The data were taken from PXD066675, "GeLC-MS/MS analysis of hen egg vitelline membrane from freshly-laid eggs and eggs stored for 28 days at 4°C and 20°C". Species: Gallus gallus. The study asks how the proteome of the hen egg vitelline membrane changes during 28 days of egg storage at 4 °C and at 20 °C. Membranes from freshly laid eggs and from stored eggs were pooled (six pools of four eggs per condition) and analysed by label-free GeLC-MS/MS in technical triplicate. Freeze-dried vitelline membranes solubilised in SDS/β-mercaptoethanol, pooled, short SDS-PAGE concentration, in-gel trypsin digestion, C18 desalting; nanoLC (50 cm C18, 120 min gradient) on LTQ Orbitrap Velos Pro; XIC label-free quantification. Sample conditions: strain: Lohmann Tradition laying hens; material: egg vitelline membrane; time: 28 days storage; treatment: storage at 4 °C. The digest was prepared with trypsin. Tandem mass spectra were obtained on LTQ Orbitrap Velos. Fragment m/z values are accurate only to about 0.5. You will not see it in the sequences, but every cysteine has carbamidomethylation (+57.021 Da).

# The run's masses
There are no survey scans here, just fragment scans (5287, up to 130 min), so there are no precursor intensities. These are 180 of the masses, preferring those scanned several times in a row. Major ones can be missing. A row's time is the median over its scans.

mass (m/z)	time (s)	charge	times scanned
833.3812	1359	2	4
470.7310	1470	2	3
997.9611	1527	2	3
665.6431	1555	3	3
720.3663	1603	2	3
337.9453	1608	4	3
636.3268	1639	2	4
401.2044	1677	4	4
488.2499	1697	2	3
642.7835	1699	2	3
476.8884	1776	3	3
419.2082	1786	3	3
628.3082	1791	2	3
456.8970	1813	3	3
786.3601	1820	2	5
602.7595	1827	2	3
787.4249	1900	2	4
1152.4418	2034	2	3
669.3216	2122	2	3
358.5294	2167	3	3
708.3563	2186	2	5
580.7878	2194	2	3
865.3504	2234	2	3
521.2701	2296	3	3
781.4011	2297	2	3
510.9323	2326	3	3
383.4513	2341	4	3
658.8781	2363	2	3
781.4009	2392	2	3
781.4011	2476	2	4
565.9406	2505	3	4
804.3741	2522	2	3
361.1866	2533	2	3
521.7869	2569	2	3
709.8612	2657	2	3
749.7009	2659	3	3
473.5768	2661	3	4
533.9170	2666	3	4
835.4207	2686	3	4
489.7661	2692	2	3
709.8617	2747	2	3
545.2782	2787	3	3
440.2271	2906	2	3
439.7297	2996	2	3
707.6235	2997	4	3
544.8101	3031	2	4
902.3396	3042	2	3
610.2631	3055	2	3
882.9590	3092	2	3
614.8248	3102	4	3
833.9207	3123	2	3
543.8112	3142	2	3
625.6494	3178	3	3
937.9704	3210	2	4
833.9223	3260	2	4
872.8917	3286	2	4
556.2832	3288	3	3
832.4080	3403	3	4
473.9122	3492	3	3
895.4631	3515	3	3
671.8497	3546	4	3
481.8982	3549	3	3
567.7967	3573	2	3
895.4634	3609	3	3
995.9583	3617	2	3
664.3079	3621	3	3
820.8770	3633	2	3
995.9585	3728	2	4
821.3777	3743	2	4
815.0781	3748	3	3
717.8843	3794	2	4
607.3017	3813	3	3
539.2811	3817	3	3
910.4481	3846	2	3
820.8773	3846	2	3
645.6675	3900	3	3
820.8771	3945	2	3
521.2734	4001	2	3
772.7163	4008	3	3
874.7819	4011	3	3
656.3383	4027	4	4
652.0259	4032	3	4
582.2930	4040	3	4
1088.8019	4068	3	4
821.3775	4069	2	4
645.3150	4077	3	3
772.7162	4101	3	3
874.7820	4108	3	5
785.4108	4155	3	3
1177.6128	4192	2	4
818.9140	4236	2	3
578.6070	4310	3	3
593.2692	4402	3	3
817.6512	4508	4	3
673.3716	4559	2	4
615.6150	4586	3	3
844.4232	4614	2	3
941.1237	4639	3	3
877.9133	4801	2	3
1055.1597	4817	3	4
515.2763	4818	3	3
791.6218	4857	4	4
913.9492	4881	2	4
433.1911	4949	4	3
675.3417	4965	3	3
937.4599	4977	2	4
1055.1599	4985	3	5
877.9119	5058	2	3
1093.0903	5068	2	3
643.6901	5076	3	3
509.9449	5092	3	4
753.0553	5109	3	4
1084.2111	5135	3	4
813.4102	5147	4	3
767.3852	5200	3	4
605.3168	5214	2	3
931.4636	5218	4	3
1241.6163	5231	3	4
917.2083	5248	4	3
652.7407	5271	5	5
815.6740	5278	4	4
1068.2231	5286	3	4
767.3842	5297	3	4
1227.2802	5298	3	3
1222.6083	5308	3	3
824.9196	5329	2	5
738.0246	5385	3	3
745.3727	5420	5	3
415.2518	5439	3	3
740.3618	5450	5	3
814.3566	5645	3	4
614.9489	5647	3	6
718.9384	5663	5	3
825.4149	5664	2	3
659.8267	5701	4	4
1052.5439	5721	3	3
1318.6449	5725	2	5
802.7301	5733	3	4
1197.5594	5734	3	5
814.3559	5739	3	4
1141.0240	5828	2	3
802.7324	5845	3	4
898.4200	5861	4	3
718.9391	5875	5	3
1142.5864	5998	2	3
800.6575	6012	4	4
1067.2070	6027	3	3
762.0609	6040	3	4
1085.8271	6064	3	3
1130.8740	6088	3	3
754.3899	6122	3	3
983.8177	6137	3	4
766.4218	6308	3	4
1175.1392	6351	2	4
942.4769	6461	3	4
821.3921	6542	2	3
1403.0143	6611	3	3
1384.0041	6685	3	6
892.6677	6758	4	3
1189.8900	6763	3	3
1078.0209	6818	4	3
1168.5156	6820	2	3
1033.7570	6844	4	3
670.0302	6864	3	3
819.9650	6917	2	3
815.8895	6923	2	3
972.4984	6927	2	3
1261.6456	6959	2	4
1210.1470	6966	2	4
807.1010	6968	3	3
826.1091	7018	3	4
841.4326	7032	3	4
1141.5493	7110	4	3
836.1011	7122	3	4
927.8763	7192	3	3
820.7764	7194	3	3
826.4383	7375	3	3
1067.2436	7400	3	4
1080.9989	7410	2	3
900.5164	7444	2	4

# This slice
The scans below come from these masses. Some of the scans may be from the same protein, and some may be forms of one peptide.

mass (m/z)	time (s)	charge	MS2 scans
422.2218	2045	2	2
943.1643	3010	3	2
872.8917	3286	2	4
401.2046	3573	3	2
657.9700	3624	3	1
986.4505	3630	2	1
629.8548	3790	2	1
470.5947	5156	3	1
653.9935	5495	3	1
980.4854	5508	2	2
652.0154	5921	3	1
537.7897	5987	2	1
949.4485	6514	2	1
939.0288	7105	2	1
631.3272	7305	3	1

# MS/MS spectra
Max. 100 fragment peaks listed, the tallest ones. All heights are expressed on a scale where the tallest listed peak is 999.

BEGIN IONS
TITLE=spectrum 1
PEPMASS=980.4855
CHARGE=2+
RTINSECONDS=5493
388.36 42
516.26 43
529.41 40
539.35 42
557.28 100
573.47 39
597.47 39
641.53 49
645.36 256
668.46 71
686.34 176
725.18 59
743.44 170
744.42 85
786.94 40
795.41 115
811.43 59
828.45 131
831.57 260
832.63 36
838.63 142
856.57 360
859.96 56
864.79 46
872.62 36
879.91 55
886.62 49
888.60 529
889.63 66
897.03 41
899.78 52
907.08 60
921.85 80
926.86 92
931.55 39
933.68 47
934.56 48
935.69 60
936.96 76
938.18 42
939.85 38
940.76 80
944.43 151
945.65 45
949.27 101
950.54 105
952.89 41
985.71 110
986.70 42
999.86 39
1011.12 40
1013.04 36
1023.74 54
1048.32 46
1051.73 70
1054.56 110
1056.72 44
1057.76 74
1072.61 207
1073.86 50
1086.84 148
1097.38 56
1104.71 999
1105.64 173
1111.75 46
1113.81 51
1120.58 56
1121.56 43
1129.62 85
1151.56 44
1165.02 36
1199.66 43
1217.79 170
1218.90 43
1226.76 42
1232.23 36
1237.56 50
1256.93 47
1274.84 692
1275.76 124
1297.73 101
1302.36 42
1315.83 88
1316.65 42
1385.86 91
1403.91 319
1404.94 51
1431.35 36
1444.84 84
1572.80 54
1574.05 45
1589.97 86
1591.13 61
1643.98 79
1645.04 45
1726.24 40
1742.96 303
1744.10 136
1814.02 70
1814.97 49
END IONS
Candidate sequences: {"GAIEWEGIESGSVEQAVAK": "99%"}
Marked peaks: 388.36 -> y4+, 529.41 -> a5+, 539.35 -> b5-H2O+, 557.28 -> b5+, 645.36 -> y6+, 668.46 -> b6-H2O+, 686.34 -> b6+, 743.44 -> b7+, 795.41 -> y15++, 828.45 -> a8+, 831.57 -> y8+, 832.63 -> y8+ M+1, 838.63 -> b8-H2O+, 856.57 -> b8+, 888.60 -> y9+, 889.63 -> y9+ M+1, 985.71 -> b9+, 986.70 -> b9+ M+1, 1054.56 -> b10-H2O+, 1072.61 -> b10+, 1104.71 -> y11+, 1105.64 -> y11+ M+1, 1111.75 -> b11-H2O+, 1129.62 -> b11+, 1217.79 -> y12+, 1218.90 -> y12+ M+1, 1274.84 -> y13+, 1275.76 -> y13+ M+1, 1297.73 -> b13-H2O+, 1315.83 -> b13+, 1316.65 -> b13+ M+1, 1385.86 -> y14-H2O+, 1403.91 -> y14+, 1404.94 -> y14+ M+1, 1444.84 -> b14+, 1572.80 -> b15+, 1589.97 -> y15+, 1591.13 -> y15+ M+1, 1643.98 -> b16+, 1645.04 -> b16+ M+1, 1742.96 -> b17+, 1744.10 -> b17+ M+1

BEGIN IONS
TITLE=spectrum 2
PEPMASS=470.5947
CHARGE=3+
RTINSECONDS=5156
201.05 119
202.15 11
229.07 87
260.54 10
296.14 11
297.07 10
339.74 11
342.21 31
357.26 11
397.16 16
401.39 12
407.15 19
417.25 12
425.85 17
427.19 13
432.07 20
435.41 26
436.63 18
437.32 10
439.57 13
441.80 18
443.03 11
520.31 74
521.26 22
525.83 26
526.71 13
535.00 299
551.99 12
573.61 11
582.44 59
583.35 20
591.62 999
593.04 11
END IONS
Candidate sequences: {"DLLFKDSAIM[+15.9949]LK": "99%"}
Marked peaks: 201.05 -> a2+, 229.07 -> b2+, 342.21 -> b3+, 520.31 -> y4+, 521.26 -> y4+ M+1, 525.83 -> y9-H2O++, 535.00 -> y9++, 582.44 -> y10-H2O++, 591.62 -> y10++

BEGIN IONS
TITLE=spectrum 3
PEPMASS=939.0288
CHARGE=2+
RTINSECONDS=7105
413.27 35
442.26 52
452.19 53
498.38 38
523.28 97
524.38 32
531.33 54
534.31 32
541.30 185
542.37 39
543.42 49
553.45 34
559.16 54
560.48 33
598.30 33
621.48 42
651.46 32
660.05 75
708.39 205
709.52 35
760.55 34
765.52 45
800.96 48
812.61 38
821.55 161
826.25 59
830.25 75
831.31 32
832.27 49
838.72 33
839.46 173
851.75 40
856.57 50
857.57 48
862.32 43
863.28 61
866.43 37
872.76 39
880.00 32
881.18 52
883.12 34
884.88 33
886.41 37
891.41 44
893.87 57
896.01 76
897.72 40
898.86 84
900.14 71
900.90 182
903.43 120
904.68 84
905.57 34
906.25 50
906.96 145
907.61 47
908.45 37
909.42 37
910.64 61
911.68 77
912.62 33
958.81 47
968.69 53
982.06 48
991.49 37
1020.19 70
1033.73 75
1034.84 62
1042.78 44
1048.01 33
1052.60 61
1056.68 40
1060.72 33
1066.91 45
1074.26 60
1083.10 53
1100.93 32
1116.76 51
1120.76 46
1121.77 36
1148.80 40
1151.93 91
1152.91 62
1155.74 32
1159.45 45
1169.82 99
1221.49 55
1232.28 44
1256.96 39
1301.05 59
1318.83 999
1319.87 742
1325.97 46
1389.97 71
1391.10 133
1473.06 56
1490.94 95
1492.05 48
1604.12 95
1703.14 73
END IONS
Candidate sequences: {"VTWTAPTSIVLSSFLVR": "99%"}
Marked peaks: 531.33 -> a5+, 534.31 -> y4+, 541.30 -> b5-H2O+, 542.37 -> b5-H2O+ M+1, 621.48 -> y5+, 708.39 -> y6+, 709.52 -> y6+ M+1, 821.55 -> y7+, 839.46 -> y15++, 1033.73 -> y9+, 1034.84 -> y9+ M+1, 1056.68 -> b10+, 1120.76 -> y10+, 1121.77 -> y10+ M+1, 1151.93 -> b11-H2O+, 1152.91 -> b11-H2O+ M+1, 1169.82 -> b11+, 1256.96 -> b12+, 1318.83 -> y12+, 1319.87 -> y12+ M+1, 1389.97 -> y13+, 1490.94 -> y14+ or b14+, 1604.12 -> b15+, 1703.14 -> b16+

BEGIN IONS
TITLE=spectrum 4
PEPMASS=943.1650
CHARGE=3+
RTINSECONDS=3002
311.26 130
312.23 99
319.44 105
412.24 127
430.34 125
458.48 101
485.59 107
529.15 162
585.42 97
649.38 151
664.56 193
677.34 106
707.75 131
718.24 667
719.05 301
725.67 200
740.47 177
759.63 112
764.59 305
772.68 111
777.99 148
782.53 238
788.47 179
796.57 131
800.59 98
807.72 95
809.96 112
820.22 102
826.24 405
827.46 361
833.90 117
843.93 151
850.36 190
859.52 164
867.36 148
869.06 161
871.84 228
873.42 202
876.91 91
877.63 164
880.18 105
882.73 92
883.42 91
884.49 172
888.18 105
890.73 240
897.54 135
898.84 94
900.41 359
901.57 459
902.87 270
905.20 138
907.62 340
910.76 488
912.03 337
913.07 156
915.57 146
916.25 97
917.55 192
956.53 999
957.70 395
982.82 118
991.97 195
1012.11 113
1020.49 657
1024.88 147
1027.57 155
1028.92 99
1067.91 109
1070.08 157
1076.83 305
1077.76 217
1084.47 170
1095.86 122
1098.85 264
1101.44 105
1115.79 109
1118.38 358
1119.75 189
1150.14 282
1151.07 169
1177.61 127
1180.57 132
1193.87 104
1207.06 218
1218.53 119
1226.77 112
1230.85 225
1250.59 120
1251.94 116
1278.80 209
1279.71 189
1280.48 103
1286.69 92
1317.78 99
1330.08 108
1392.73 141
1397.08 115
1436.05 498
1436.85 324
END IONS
Candidate sequences: {"AKETVM[+15.9949]LGAFISKPSASHPSGSGTVVPR": "99%"}
Marked peaks: 311.26 -> b3-H2O+, 412.24 -> b4-H2O+, 430.34 -> b4+ or y9++, 718.24 -> y15++ or y22+++, 782.53 -> y16++, 826.24 -> y17++, 859.52 -> y9+, 882.73 -> y18++, 900.41 -> b9-NH3+, 917.55 -> b9+, 956.53 -> y10+, 957.70 -> y10+ M+1, 1020.49 -> y21++, 1076.83 -> y22++, 1150.14 -> y23++, 1177.61 -> b11+, 1180.57 -> y12+, 1278.80 -> b26++, 1392.73 -> b13+

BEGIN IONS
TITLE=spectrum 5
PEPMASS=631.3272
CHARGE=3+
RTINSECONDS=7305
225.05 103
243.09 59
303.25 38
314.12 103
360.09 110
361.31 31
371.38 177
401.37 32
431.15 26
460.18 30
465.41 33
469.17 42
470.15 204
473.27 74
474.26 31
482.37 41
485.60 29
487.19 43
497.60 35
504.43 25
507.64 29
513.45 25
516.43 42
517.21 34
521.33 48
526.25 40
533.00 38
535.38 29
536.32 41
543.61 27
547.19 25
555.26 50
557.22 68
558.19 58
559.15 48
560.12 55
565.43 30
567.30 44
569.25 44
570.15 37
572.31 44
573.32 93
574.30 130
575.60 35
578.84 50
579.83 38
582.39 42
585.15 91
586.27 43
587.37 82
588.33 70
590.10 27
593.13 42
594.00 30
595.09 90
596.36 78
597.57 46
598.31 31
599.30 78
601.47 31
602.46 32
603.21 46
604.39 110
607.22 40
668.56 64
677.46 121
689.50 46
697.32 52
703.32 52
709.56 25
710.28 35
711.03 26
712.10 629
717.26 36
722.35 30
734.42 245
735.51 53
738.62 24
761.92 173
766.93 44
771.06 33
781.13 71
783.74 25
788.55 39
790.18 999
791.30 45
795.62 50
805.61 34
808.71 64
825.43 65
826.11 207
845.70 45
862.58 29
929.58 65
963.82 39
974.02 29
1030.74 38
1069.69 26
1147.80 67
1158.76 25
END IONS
Candidate sequences: {"[+42.0106]-SLAGVSCLVTGAGGFLGQR": "99%"}
Marked peaks: 225.05 -> b2-H2O+, 243.09 -> b2+, 303.25 -> y2+, 314.12 -> b3+, 360.09 -> y3+, 371.38 -> b4+, 470.15 -> b5+, 557.22 -> b6+, 677.46 -> y6+, 712.10 -> y14++, 734.42 -> y7+, 735.51 -> y7+ M+1, 790.18 -> y16++, 929.58 -> b9+

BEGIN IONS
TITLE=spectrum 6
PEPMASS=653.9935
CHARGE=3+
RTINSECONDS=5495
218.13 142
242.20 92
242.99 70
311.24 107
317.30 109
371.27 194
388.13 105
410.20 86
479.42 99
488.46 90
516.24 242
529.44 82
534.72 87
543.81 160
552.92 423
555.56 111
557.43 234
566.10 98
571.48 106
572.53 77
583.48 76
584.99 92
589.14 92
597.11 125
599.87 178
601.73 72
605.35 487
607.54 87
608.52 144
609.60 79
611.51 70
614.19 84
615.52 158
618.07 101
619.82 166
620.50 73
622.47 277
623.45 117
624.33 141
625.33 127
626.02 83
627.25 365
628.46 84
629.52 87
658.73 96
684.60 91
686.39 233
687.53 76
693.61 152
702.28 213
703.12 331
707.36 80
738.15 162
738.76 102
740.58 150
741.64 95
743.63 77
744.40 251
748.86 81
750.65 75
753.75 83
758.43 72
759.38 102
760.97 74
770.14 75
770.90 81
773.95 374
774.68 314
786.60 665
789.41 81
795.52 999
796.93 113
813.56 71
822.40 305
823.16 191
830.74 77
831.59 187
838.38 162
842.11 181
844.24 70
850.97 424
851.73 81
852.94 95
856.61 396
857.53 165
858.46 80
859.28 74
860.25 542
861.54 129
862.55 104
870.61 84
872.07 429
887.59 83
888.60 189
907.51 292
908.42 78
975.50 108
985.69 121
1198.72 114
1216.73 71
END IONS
Same neutral mass as scan 1, at another charge and at about the same time. The peaks in common include that scan's b5+, b6+, b7+, b8+, b9+, y8+, y9+ and y15++.
Candidate sequences: {"GAIEWEGIESGSVEQAVAK": "99%"}
Marked peaks: 218.13 -> y2+, 242.20 -> b3+, 317.30 -> y3+, 371.27 -> b4+, 488.46 -> y10++, 516.24 -> y5+, 552.92 -> y11++, 557.43 -> b5+, 658.73 -> b13++, 686.39 -> b6+, 687.53 -> b6+ M+1, 743.63 -> b7+, 744.40 -> y7+, 786.60 -> y15-H2O++ or b15++, 795.52 -> y15++, 822.40 -> b16++, 831.59 -> y8+, 856.61 -> b8+, 857.53 -> b8+ M+1, 860.25 -> y16++, 872.07 -> b17++, 888.60 -> y9+, 907.51 -> b18++ or y17-H2O++, 975.50 -> y10+, 985.69 -> b9+, 1216.73 -> b12+

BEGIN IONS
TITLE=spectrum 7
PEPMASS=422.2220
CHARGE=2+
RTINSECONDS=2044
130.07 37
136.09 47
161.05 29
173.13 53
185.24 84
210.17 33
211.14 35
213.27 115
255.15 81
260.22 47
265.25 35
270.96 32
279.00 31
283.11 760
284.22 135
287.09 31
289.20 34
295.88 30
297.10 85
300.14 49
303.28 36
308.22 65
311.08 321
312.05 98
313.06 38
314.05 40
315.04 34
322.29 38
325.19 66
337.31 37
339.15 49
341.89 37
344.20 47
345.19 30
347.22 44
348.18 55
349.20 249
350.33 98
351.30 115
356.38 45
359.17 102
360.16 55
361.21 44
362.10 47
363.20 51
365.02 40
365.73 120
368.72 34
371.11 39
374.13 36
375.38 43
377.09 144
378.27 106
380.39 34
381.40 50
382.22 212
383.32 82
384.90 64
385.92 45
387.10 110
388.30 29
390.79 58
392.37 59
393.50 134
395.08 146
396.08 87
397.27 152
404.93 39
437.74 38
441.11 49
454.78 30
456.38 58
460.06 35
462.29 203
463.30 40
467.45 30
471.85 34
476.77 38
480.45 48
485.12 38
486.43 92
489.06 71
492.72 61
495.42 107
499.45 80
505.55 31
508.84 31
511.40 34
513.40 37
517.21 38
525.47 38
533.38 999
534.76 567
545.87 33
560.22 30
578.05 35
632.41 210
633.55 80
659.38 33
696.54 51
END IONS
Candidate sequences: {"FYAISSR": "45%", "FYALSSR": "45%"}
Leucine and isoleucine cannot be told apart here.
Marked peaks (best match): 136.09 -> immonium Y, 283.11 -> a2+, 311.08 -> b2+, 349.20 -> y3+, 382.22 -> b3+, 462.29 -> y4+, 463.30 -> y4+ M+1, 495.42 -> b4+, 533.38 -> y5+

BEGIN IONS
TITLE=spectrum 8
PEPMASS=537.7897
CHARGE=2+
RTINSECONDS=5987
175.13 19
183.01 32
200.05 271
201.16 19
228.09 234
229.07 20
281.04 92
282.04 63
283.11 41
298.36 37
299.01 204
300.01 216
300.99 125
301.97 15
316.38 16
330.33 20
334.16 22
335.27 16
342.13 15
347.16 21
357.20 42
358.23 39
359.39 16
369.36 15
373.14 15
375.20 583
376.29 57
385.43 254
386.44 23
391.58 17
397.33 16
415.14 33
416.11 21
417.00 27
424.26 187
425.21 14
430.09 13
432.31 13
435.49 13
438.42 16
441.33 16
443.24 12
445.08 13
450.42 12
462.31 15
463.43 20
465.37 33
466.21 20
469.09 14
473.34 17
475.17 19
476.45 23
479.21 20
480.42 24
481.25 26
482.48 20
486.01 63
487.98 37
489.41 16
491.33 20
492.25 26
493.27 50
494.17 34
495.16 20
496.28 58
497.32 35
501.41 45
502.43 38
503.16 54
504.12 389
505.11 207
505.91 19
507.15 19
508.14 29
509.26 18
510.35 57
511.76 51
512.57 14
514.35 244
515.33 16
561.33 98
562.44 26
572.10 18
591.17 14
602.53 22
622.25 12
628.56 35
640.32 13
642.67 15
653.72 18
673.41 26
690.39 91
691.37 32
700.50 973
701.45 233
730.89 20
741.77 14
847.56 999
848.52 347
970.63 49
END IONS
Candidate sequences: {"NLFWEPLR": "90%"}
Marked peaks: 200.05 -> a2+, 228.09 -> b2+, 347.16 -> a3+, 357.20 -> b3-H2O+, 375.20 -> b3+, 376.29 -> b3+ M+1, 385.43 -> y3+, 386.44 -> y3+ M+1, 424.26 -> y6++, 496.28 -> y4-H2O+, 514.35 -> y4+, 515.33 -> y4+ M+1, 561.33 -> b4+, 562.44 -> b4+ M+1, 673.41 -> b5-NH3+, 690.39 -> b5+, 691.37 -> b5+ M+1, 700.50 -> y5+, 701.45 -> y5+ M+1, 847.56 -> y6+, 848.52 -> y6+ M+1

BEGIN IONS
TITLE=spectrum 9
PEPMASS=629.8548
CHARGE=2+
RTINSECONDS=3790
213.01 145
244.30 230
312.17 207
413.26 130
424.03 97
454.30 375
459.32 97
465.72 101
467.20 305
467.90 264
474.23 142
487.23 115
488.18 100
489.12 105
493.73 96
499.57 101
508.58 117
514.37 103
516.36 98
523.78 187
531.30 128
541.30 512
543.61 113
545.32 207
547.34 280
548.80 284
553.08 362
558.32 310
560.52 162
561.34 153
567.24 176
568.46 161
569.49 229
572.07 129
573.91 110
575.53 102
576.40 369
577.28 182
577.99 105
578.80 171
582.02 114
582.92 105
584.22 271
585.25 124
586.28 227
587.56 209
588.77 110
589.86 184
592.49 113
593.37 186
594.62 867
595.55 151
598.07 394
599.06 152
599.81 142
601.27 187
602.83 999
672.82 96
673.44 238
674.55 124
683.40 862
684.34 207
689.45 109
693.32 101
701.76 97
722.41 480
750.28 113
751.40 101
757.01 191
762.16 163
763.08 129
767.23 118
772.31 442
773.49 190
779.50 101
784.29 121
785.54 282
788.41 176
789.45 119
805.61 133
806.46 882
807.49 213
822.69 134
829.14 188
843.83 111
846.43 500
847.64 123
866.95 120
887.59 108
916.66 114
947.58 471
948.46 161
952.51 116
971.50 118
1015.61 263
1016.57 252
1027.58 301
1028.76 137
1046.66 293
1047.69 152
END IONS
Candidate sequences: {"VLVTYGGDPIPK": "99%"}
Marked peaks: 244.30 -> y2+, 413.26 -> b4+, 454.30 -> y4+, 558.32 -> b5-H2O+, 569.49 -> y5+, 576.40 -> b5+, 577.28 -> b5+ M+1, 683.40 -> y7+, 684.34 -> y7+ M+1, 846.43 -> y8+, 947.58 -> y9+, 948.46 -> y9+ M+1, 1015.61 -> b10+, 1046.66 -> y10+, 1047.69 -> y10+ M+1

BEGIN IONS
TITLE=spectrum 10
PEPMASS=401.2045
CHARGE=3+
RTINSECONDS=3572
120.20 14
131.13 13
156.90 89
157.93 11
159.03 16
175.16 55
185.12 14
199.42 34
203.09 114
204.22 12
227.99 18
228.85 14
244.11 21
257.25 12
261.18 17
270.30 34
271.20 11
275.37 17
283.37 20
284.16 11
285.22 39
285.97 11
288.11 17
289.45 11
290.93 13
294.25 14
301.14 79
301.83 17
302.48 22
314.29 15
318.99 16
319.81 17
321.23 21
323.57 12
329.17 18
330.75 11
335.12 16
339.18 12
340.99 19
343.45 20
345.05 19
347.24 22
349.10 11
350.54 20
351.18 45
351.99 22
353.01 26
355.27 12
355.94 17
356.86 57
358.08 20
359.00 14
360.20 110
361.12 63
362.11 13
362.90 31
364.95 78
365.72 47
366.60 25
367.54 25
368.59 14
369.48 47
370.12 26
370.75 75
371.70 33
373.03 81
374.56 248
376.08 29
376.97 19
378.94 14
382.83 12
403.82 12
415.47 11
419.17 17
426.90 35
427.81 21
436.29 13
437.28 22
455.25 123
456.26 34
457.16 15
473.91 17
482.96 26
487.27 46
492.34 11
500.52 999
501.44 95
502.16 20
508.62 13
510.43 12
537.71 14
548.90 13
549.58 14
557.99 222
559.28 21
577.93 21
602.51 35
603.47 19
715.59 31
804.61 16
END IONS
Candidate sequences: {"SDFHLFGPPGK": "99%"}
Marked peaks: 175.16 -> a2+, 203.09 -> b2+, 374.56 -> b6++, 426.90 -> y8++, 455.25 -> y5+, 456.26 -> y5+ M+1, 487.27 -> b4+, 500.52 -> y9++, 557.99 -> y10++

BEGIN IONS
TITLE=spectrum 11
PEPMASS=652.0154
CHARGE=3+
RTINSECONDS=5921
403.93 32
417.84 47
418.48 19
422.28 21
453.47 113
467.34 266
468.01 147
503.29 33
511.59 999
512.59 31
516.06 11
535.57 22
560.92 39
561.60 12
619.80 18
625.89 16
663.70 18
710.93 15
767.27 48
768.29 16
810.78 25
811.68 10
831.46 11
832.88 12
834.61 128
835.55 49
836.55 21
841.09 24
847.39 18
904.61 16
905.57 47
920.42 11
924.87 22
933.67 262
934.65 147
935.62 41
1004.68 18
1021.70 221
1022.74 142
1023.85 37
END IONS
Candidate sequences: {"YVRPGGGFVPNFQLFQK": "99%"}
Marked peaks: 417.84 -> b8++, 422.28 -> y3+, 467.34 -> b9++, 511.59 -> y8++, 535.57 -> y4+, 560.92 -> y9++, 767.27 -> b14++, 810.78 -> y6+, 811.68 -> y6+ M+1, 834.61 -> b8+, 835.55 -> b8+ M+1, 933.67 -> b9+, 934.65 -> b9+ M+1, 1021.70 -> y8+, 1022.74 -> y8+ M+1

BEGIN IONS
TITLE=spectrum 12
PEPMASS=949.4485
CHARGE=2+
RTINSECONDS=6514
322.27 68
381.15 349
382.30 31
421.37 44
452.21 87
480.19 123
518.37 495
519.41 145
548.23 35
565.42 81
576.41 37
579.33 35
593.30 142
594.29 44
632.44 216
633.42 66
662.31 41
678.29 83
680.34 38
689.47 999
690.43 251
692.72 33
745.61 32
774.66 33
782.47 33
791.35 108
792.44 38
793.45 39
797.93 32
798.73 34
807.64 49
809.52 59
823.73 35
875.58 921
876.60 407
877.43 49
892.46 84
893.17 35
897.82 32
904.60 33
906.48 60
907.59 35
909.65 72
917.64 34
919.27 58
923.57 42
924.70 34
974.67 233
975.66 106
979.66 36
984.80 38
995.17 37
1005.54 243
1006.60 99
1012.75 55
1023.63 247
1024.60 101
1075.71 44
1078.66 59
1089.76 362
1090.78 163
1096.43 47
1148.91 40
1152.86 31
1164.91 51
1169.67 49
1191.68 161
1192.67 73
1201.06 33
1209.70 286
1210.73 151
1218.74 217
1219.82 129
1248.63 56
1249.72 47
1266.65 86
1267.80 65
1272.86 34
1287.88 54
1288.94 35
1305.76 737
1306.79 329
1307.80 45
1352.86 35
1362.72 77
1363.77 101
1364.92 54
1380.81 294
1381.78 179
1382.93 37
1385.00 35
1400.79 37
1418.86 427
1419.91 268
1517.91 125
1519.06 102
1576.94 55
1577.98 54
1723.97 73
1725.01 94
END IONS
Candidate sequences: {"CGYVLSEDVWGNPVFR": "99%"}
Marked peaks: 322.27 -> y2+, 381.15 -> b3+, 382.30 -> b3+ M+1, 421.37 -> y3+, 480.19 -> b4+, 518.37 -> y4+, 519.41 -> y4+ M+1, 565.42 -> a5+, 593.30 -> b5+, 594.29 -> b5+ M+1, 632.44 -> y5+, 633.42 -> y5+ M+1, 680.34 -> b6+, 689.47 -> y6+, 690.43 -> y6+ M+1, 791.35 -> b7-H2O+, 809.52 -> b7+, 875.58 -> y7+, 876.60 -> y7+ M+1, 906.48 -> b8-H2O+, 907.59 -> b8-H2O+ M+1, 974.67 -> y8+, 975.66 -> y8+ M+1, 1005.54 -> b9-H2O+, 1006.60 -> b9-H2O+ M+1, 1023.63 -> b9+, 1024.60 -> b9+ M+1, 1089.76 -> y9+, 1090.78 -> y9+ M+1, 1191.68 -> b10-H2O+, 1192.67 -> b10-H2O+ M+1, 1209.70 -> b10+, 1210.73 -> b10+ M+1, 1218.74 -> y10+, 1219.82 -> y10+ M+1, 1248.63 -> b11-H2O+, 1249.72 -> b11-H2O+ M+1, 1266.65 -> b11+, 1267.80 -> b11+ M+1, 1305.76 -> y11+, 1306.79 -> y11+ M+1, 1362.72 -> b12-H2O+, 1363.77 -> b12-NH3+, 1364.92 -> b12-NH3+ M+1, 1380.81 -> b12+, 1381.78 -> b12+ M+1, 1400.79 -> y12-H2O+, 1418.86 -> y12+, 1419.91 -> y12+ M+1, 1517.91 -> y13+, 1519.06 -> y13+ M+1, 1576.94 -> b14+, 1577.98 -> b14+ M+1, 1723.97 -> b15+, 1725.01 -> b15+ M+1

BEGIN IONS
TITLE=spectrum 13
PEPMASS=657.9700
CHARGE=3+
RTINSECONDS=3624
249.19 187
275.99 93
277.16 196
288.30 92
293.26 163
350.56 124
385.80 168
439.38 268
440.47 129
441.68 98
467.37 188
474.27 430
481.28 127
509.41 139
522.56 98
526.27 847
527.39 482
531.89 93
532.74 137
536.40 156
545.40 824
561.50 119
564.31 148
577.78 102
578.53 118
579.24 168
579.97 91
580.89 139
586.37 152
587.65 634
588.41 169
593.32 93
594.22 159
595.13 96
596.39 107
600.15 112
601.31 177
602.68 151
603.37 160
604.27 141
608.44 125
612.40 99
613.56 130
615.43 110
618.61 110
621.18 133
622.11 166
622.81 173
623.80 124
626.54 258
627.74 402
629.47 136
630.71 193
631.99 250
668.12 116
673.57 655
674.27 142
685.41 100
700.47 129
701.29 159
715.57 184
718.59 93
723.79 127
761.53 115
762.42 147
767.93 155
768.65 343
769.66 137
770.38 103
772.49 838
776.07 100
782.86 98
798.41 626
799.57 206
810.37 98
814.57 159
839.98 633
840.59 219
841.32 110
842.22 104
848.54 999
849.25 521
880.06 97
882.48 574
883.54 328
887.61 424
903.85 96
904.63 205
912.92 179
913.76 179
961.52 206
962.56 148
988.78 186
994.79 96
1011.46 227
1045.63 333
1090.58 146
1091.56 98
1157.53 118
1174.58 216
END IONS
Candidate sequences: {"FEGDHIVYENEISYEK": "99%"}
Marked peaks: 249.19 -> a2+, 277.16 -> b2+, 439.38 -> y3+, 481.28 -> b8++, 526.27 -> y4+, 586.37 -> b5+, 587.65 -> y9++, 723.79 -> b12++, 762.42 -> y12++, 798.41 -> b7+, 799.57 -> b7+ M+1, 848.54 -> y14++, 849.25 -> b14++, 882.48 -> y7+, 883.54 -> y7+ M+1, 912.92 -> y15++, 961.52 -> b8+, 962.56 -> b8+ M+1, 1011.46 -> y8+, 1090.58 -> b9+, 1091.56 -> b9+ M+1, 1174.58 -> y9+

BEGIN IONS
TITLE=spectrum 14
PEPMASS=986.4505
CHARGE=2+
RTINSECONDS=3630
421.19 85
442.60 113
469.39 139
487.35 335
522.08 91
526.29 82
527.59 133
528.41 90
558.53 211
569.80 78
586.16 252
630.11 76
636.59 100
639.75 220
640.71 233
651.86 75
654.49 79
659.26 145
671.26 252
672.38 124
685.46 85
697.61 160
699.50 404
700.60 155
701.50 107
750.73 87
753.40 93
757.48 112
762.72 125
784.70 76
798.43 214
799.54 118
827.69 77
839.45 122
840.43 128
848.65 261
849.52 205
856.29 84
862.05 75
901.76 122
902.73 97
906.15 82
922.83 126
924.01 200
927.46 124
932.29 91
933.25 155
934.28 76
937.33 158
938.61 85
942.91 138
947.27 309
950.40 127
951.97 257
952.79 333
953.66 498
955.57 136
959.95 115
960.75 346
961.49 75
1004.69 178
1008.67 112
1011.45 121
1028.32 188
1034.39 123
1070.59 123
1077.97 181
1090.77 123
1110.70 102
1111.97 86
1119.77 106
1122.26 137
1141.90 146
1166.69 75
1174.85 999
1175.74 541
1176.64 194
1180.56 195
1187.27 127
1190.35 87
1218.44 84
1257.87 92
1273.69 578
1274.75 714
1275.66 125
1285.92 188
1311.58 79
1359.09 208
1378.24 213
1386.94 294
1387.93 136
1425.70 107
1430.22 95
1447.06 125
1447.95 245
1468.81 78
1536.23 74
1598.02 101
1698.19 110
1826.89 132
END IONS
Same neutral mass as scan 13, in a different charge state and at about the same time. Shared peaks include scan 13's b7+, b8+, b9+, y4+, y8+, y9+, y12++ and y14++.
Candidate sequences: {"FEGDHIVYENEISYEK": "99%"}
Marked peaks: 526.29 -> y4+, 558.53 -> a5+, 699.50 -> b6+, 700.60 -> b6+ M+1, 762.72 -> y12++, 798.43 -> b7+, 799.54 -> b7+ M+1, 848.65 -> y14++, 961.49 -> b8+, 1011.45 -> y8+, 1090.77 -> b9+, 1174.85 -> y9+, 1175.74 -> y9+ M+1, 1273.69 -> y10+, 1386.94 -> y11+, 1387.93 -> y11+ M+1

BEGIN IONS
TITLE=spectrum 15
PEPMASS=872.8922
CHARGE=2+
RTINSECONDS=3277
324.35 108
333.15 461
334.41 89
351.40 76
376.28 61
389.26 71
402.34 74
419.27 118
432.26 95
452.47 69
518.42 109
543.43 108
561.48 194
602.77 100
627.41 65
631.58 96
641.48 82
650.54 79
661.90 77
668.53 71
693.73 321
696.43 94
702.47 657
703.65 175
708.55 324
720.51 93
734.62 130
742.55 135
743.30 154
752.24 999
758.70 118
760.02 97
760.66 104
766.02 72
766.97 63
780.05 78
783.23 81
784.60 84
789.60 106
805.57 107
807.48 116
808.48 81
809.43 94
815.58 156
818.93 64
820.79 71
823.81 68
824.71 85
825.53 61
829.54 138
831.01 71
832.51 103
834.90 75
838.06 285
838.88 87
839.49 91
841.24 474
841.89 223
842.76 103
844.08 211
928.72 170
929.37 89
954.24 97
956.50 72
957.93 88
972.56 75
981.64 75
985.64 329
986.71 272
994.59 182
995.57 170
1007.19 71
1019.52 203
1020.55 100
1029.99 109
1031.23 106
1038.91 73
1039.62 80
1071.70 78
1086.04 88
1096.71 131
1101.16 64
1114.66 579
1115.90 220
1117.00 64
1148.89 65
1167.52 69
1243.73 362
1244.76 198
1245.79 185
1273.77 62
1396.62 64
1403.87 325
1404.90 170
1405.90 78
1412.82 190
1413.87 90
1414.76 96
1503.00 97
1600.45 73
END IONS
Candidate sequences: {"EIVCEENYM[+15.9949]EVSVK": "99%"}
Marked peaks: 324.35 -> b3-H2O+, 543.43 -> y5-H2O+, 561.48 -> y5+, 631.58 -> b5+, 702.47 -> y11++, 708.55 -> y6+, 742.55 -> b6-H2O+, 752.24 -> y12++, 985.64 -> y8+, 1019.52 -> b8-H2O+, 1114.66 -> y9+, 1167.52 -> b9-NH3+, 1243.73 -> y10+, 1244.76 -> y10+ M+1, 1403.87 -> y11+, 1404.90 -> y11+ M+1, 1412.82 -> b11+, 1413.87 -> b11+ M+1

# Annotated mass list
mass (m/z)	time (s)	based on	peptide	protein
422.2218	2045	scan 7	FYAISSR (I or L uncertain)	CALR
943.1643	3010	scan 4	AKETVM[+15.9949]LGAFISKPSASHPSGSGTVVPR	Long intergenic non-protein coding RNA 954 (A0A8V0XAA5)
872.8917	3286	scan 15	EIVCEENYM[+15.9949]EVSVK	Long intergenic non-protein coding RNA 954 (A0A8V0XAA5)
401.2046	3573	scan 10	SDFHLFGPPGK	Ovotransferrin (P02789)
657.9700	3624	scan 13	FEGDHIVYENEISYEK	Long intergenic non-protein coding RNA 954 (A0A8V0XAA5)
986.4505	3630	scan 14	FEGDHIVYENEISYEK	Long intergenic non-protein coding RNA 954 (A0A8V0XAA5)
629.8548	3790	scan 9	VLVTYGGDPIPK	FLNB
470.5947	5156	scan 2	DLLFKDSAIM[+15.9949]LK	Ovotransferrin (P02789)
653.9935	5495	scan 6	GAIEWEGIESGSVEQAVAK	Ovotransferrin (P02789)
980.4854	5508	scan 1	GAIEWEGIESGSVEQAVAK	Ovotransferrin (P02789)
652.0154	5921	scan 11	YVRPGGGFVPNFQLFQK	GPX3
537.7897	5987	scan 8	NLFWEPLR	GPX3
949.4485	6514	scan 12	CGYVLSEDVWGNPVFR	Long intergenic non-protein coding RNA 954 (A0A8V0XAA5)
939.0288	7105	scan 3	VTWTAPTSIVLSSFLVR	FN1
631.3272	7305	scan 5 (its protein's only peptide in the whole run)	[+42.0106]-SLAGVSCLVTGAGGFLGQR	HSD3B1 (rests on one peptide)

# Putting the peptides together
- Scans 1, 2, 6 and 10: 3 peptides of Ovotransferrin (P02789). These scans cover residues 155-173, 299-309 and 316-327 of its 705 residues.
- Scans 4, 12, 13, 14 and 15: 4 peptides of Long intergenic non-protein coding RNA 954 (LINC00954, A0A8V0XAA5). These scans cover residues 74-89, 140-153, 659-674 and 701-728 of its 911 residues.
- Scans 8 and 11: 2 peptides of Glutathione peroxidase (GPX3, A0A8V0YPR6). These scans cover residues 123-139 and 170-177 of its 223 residues.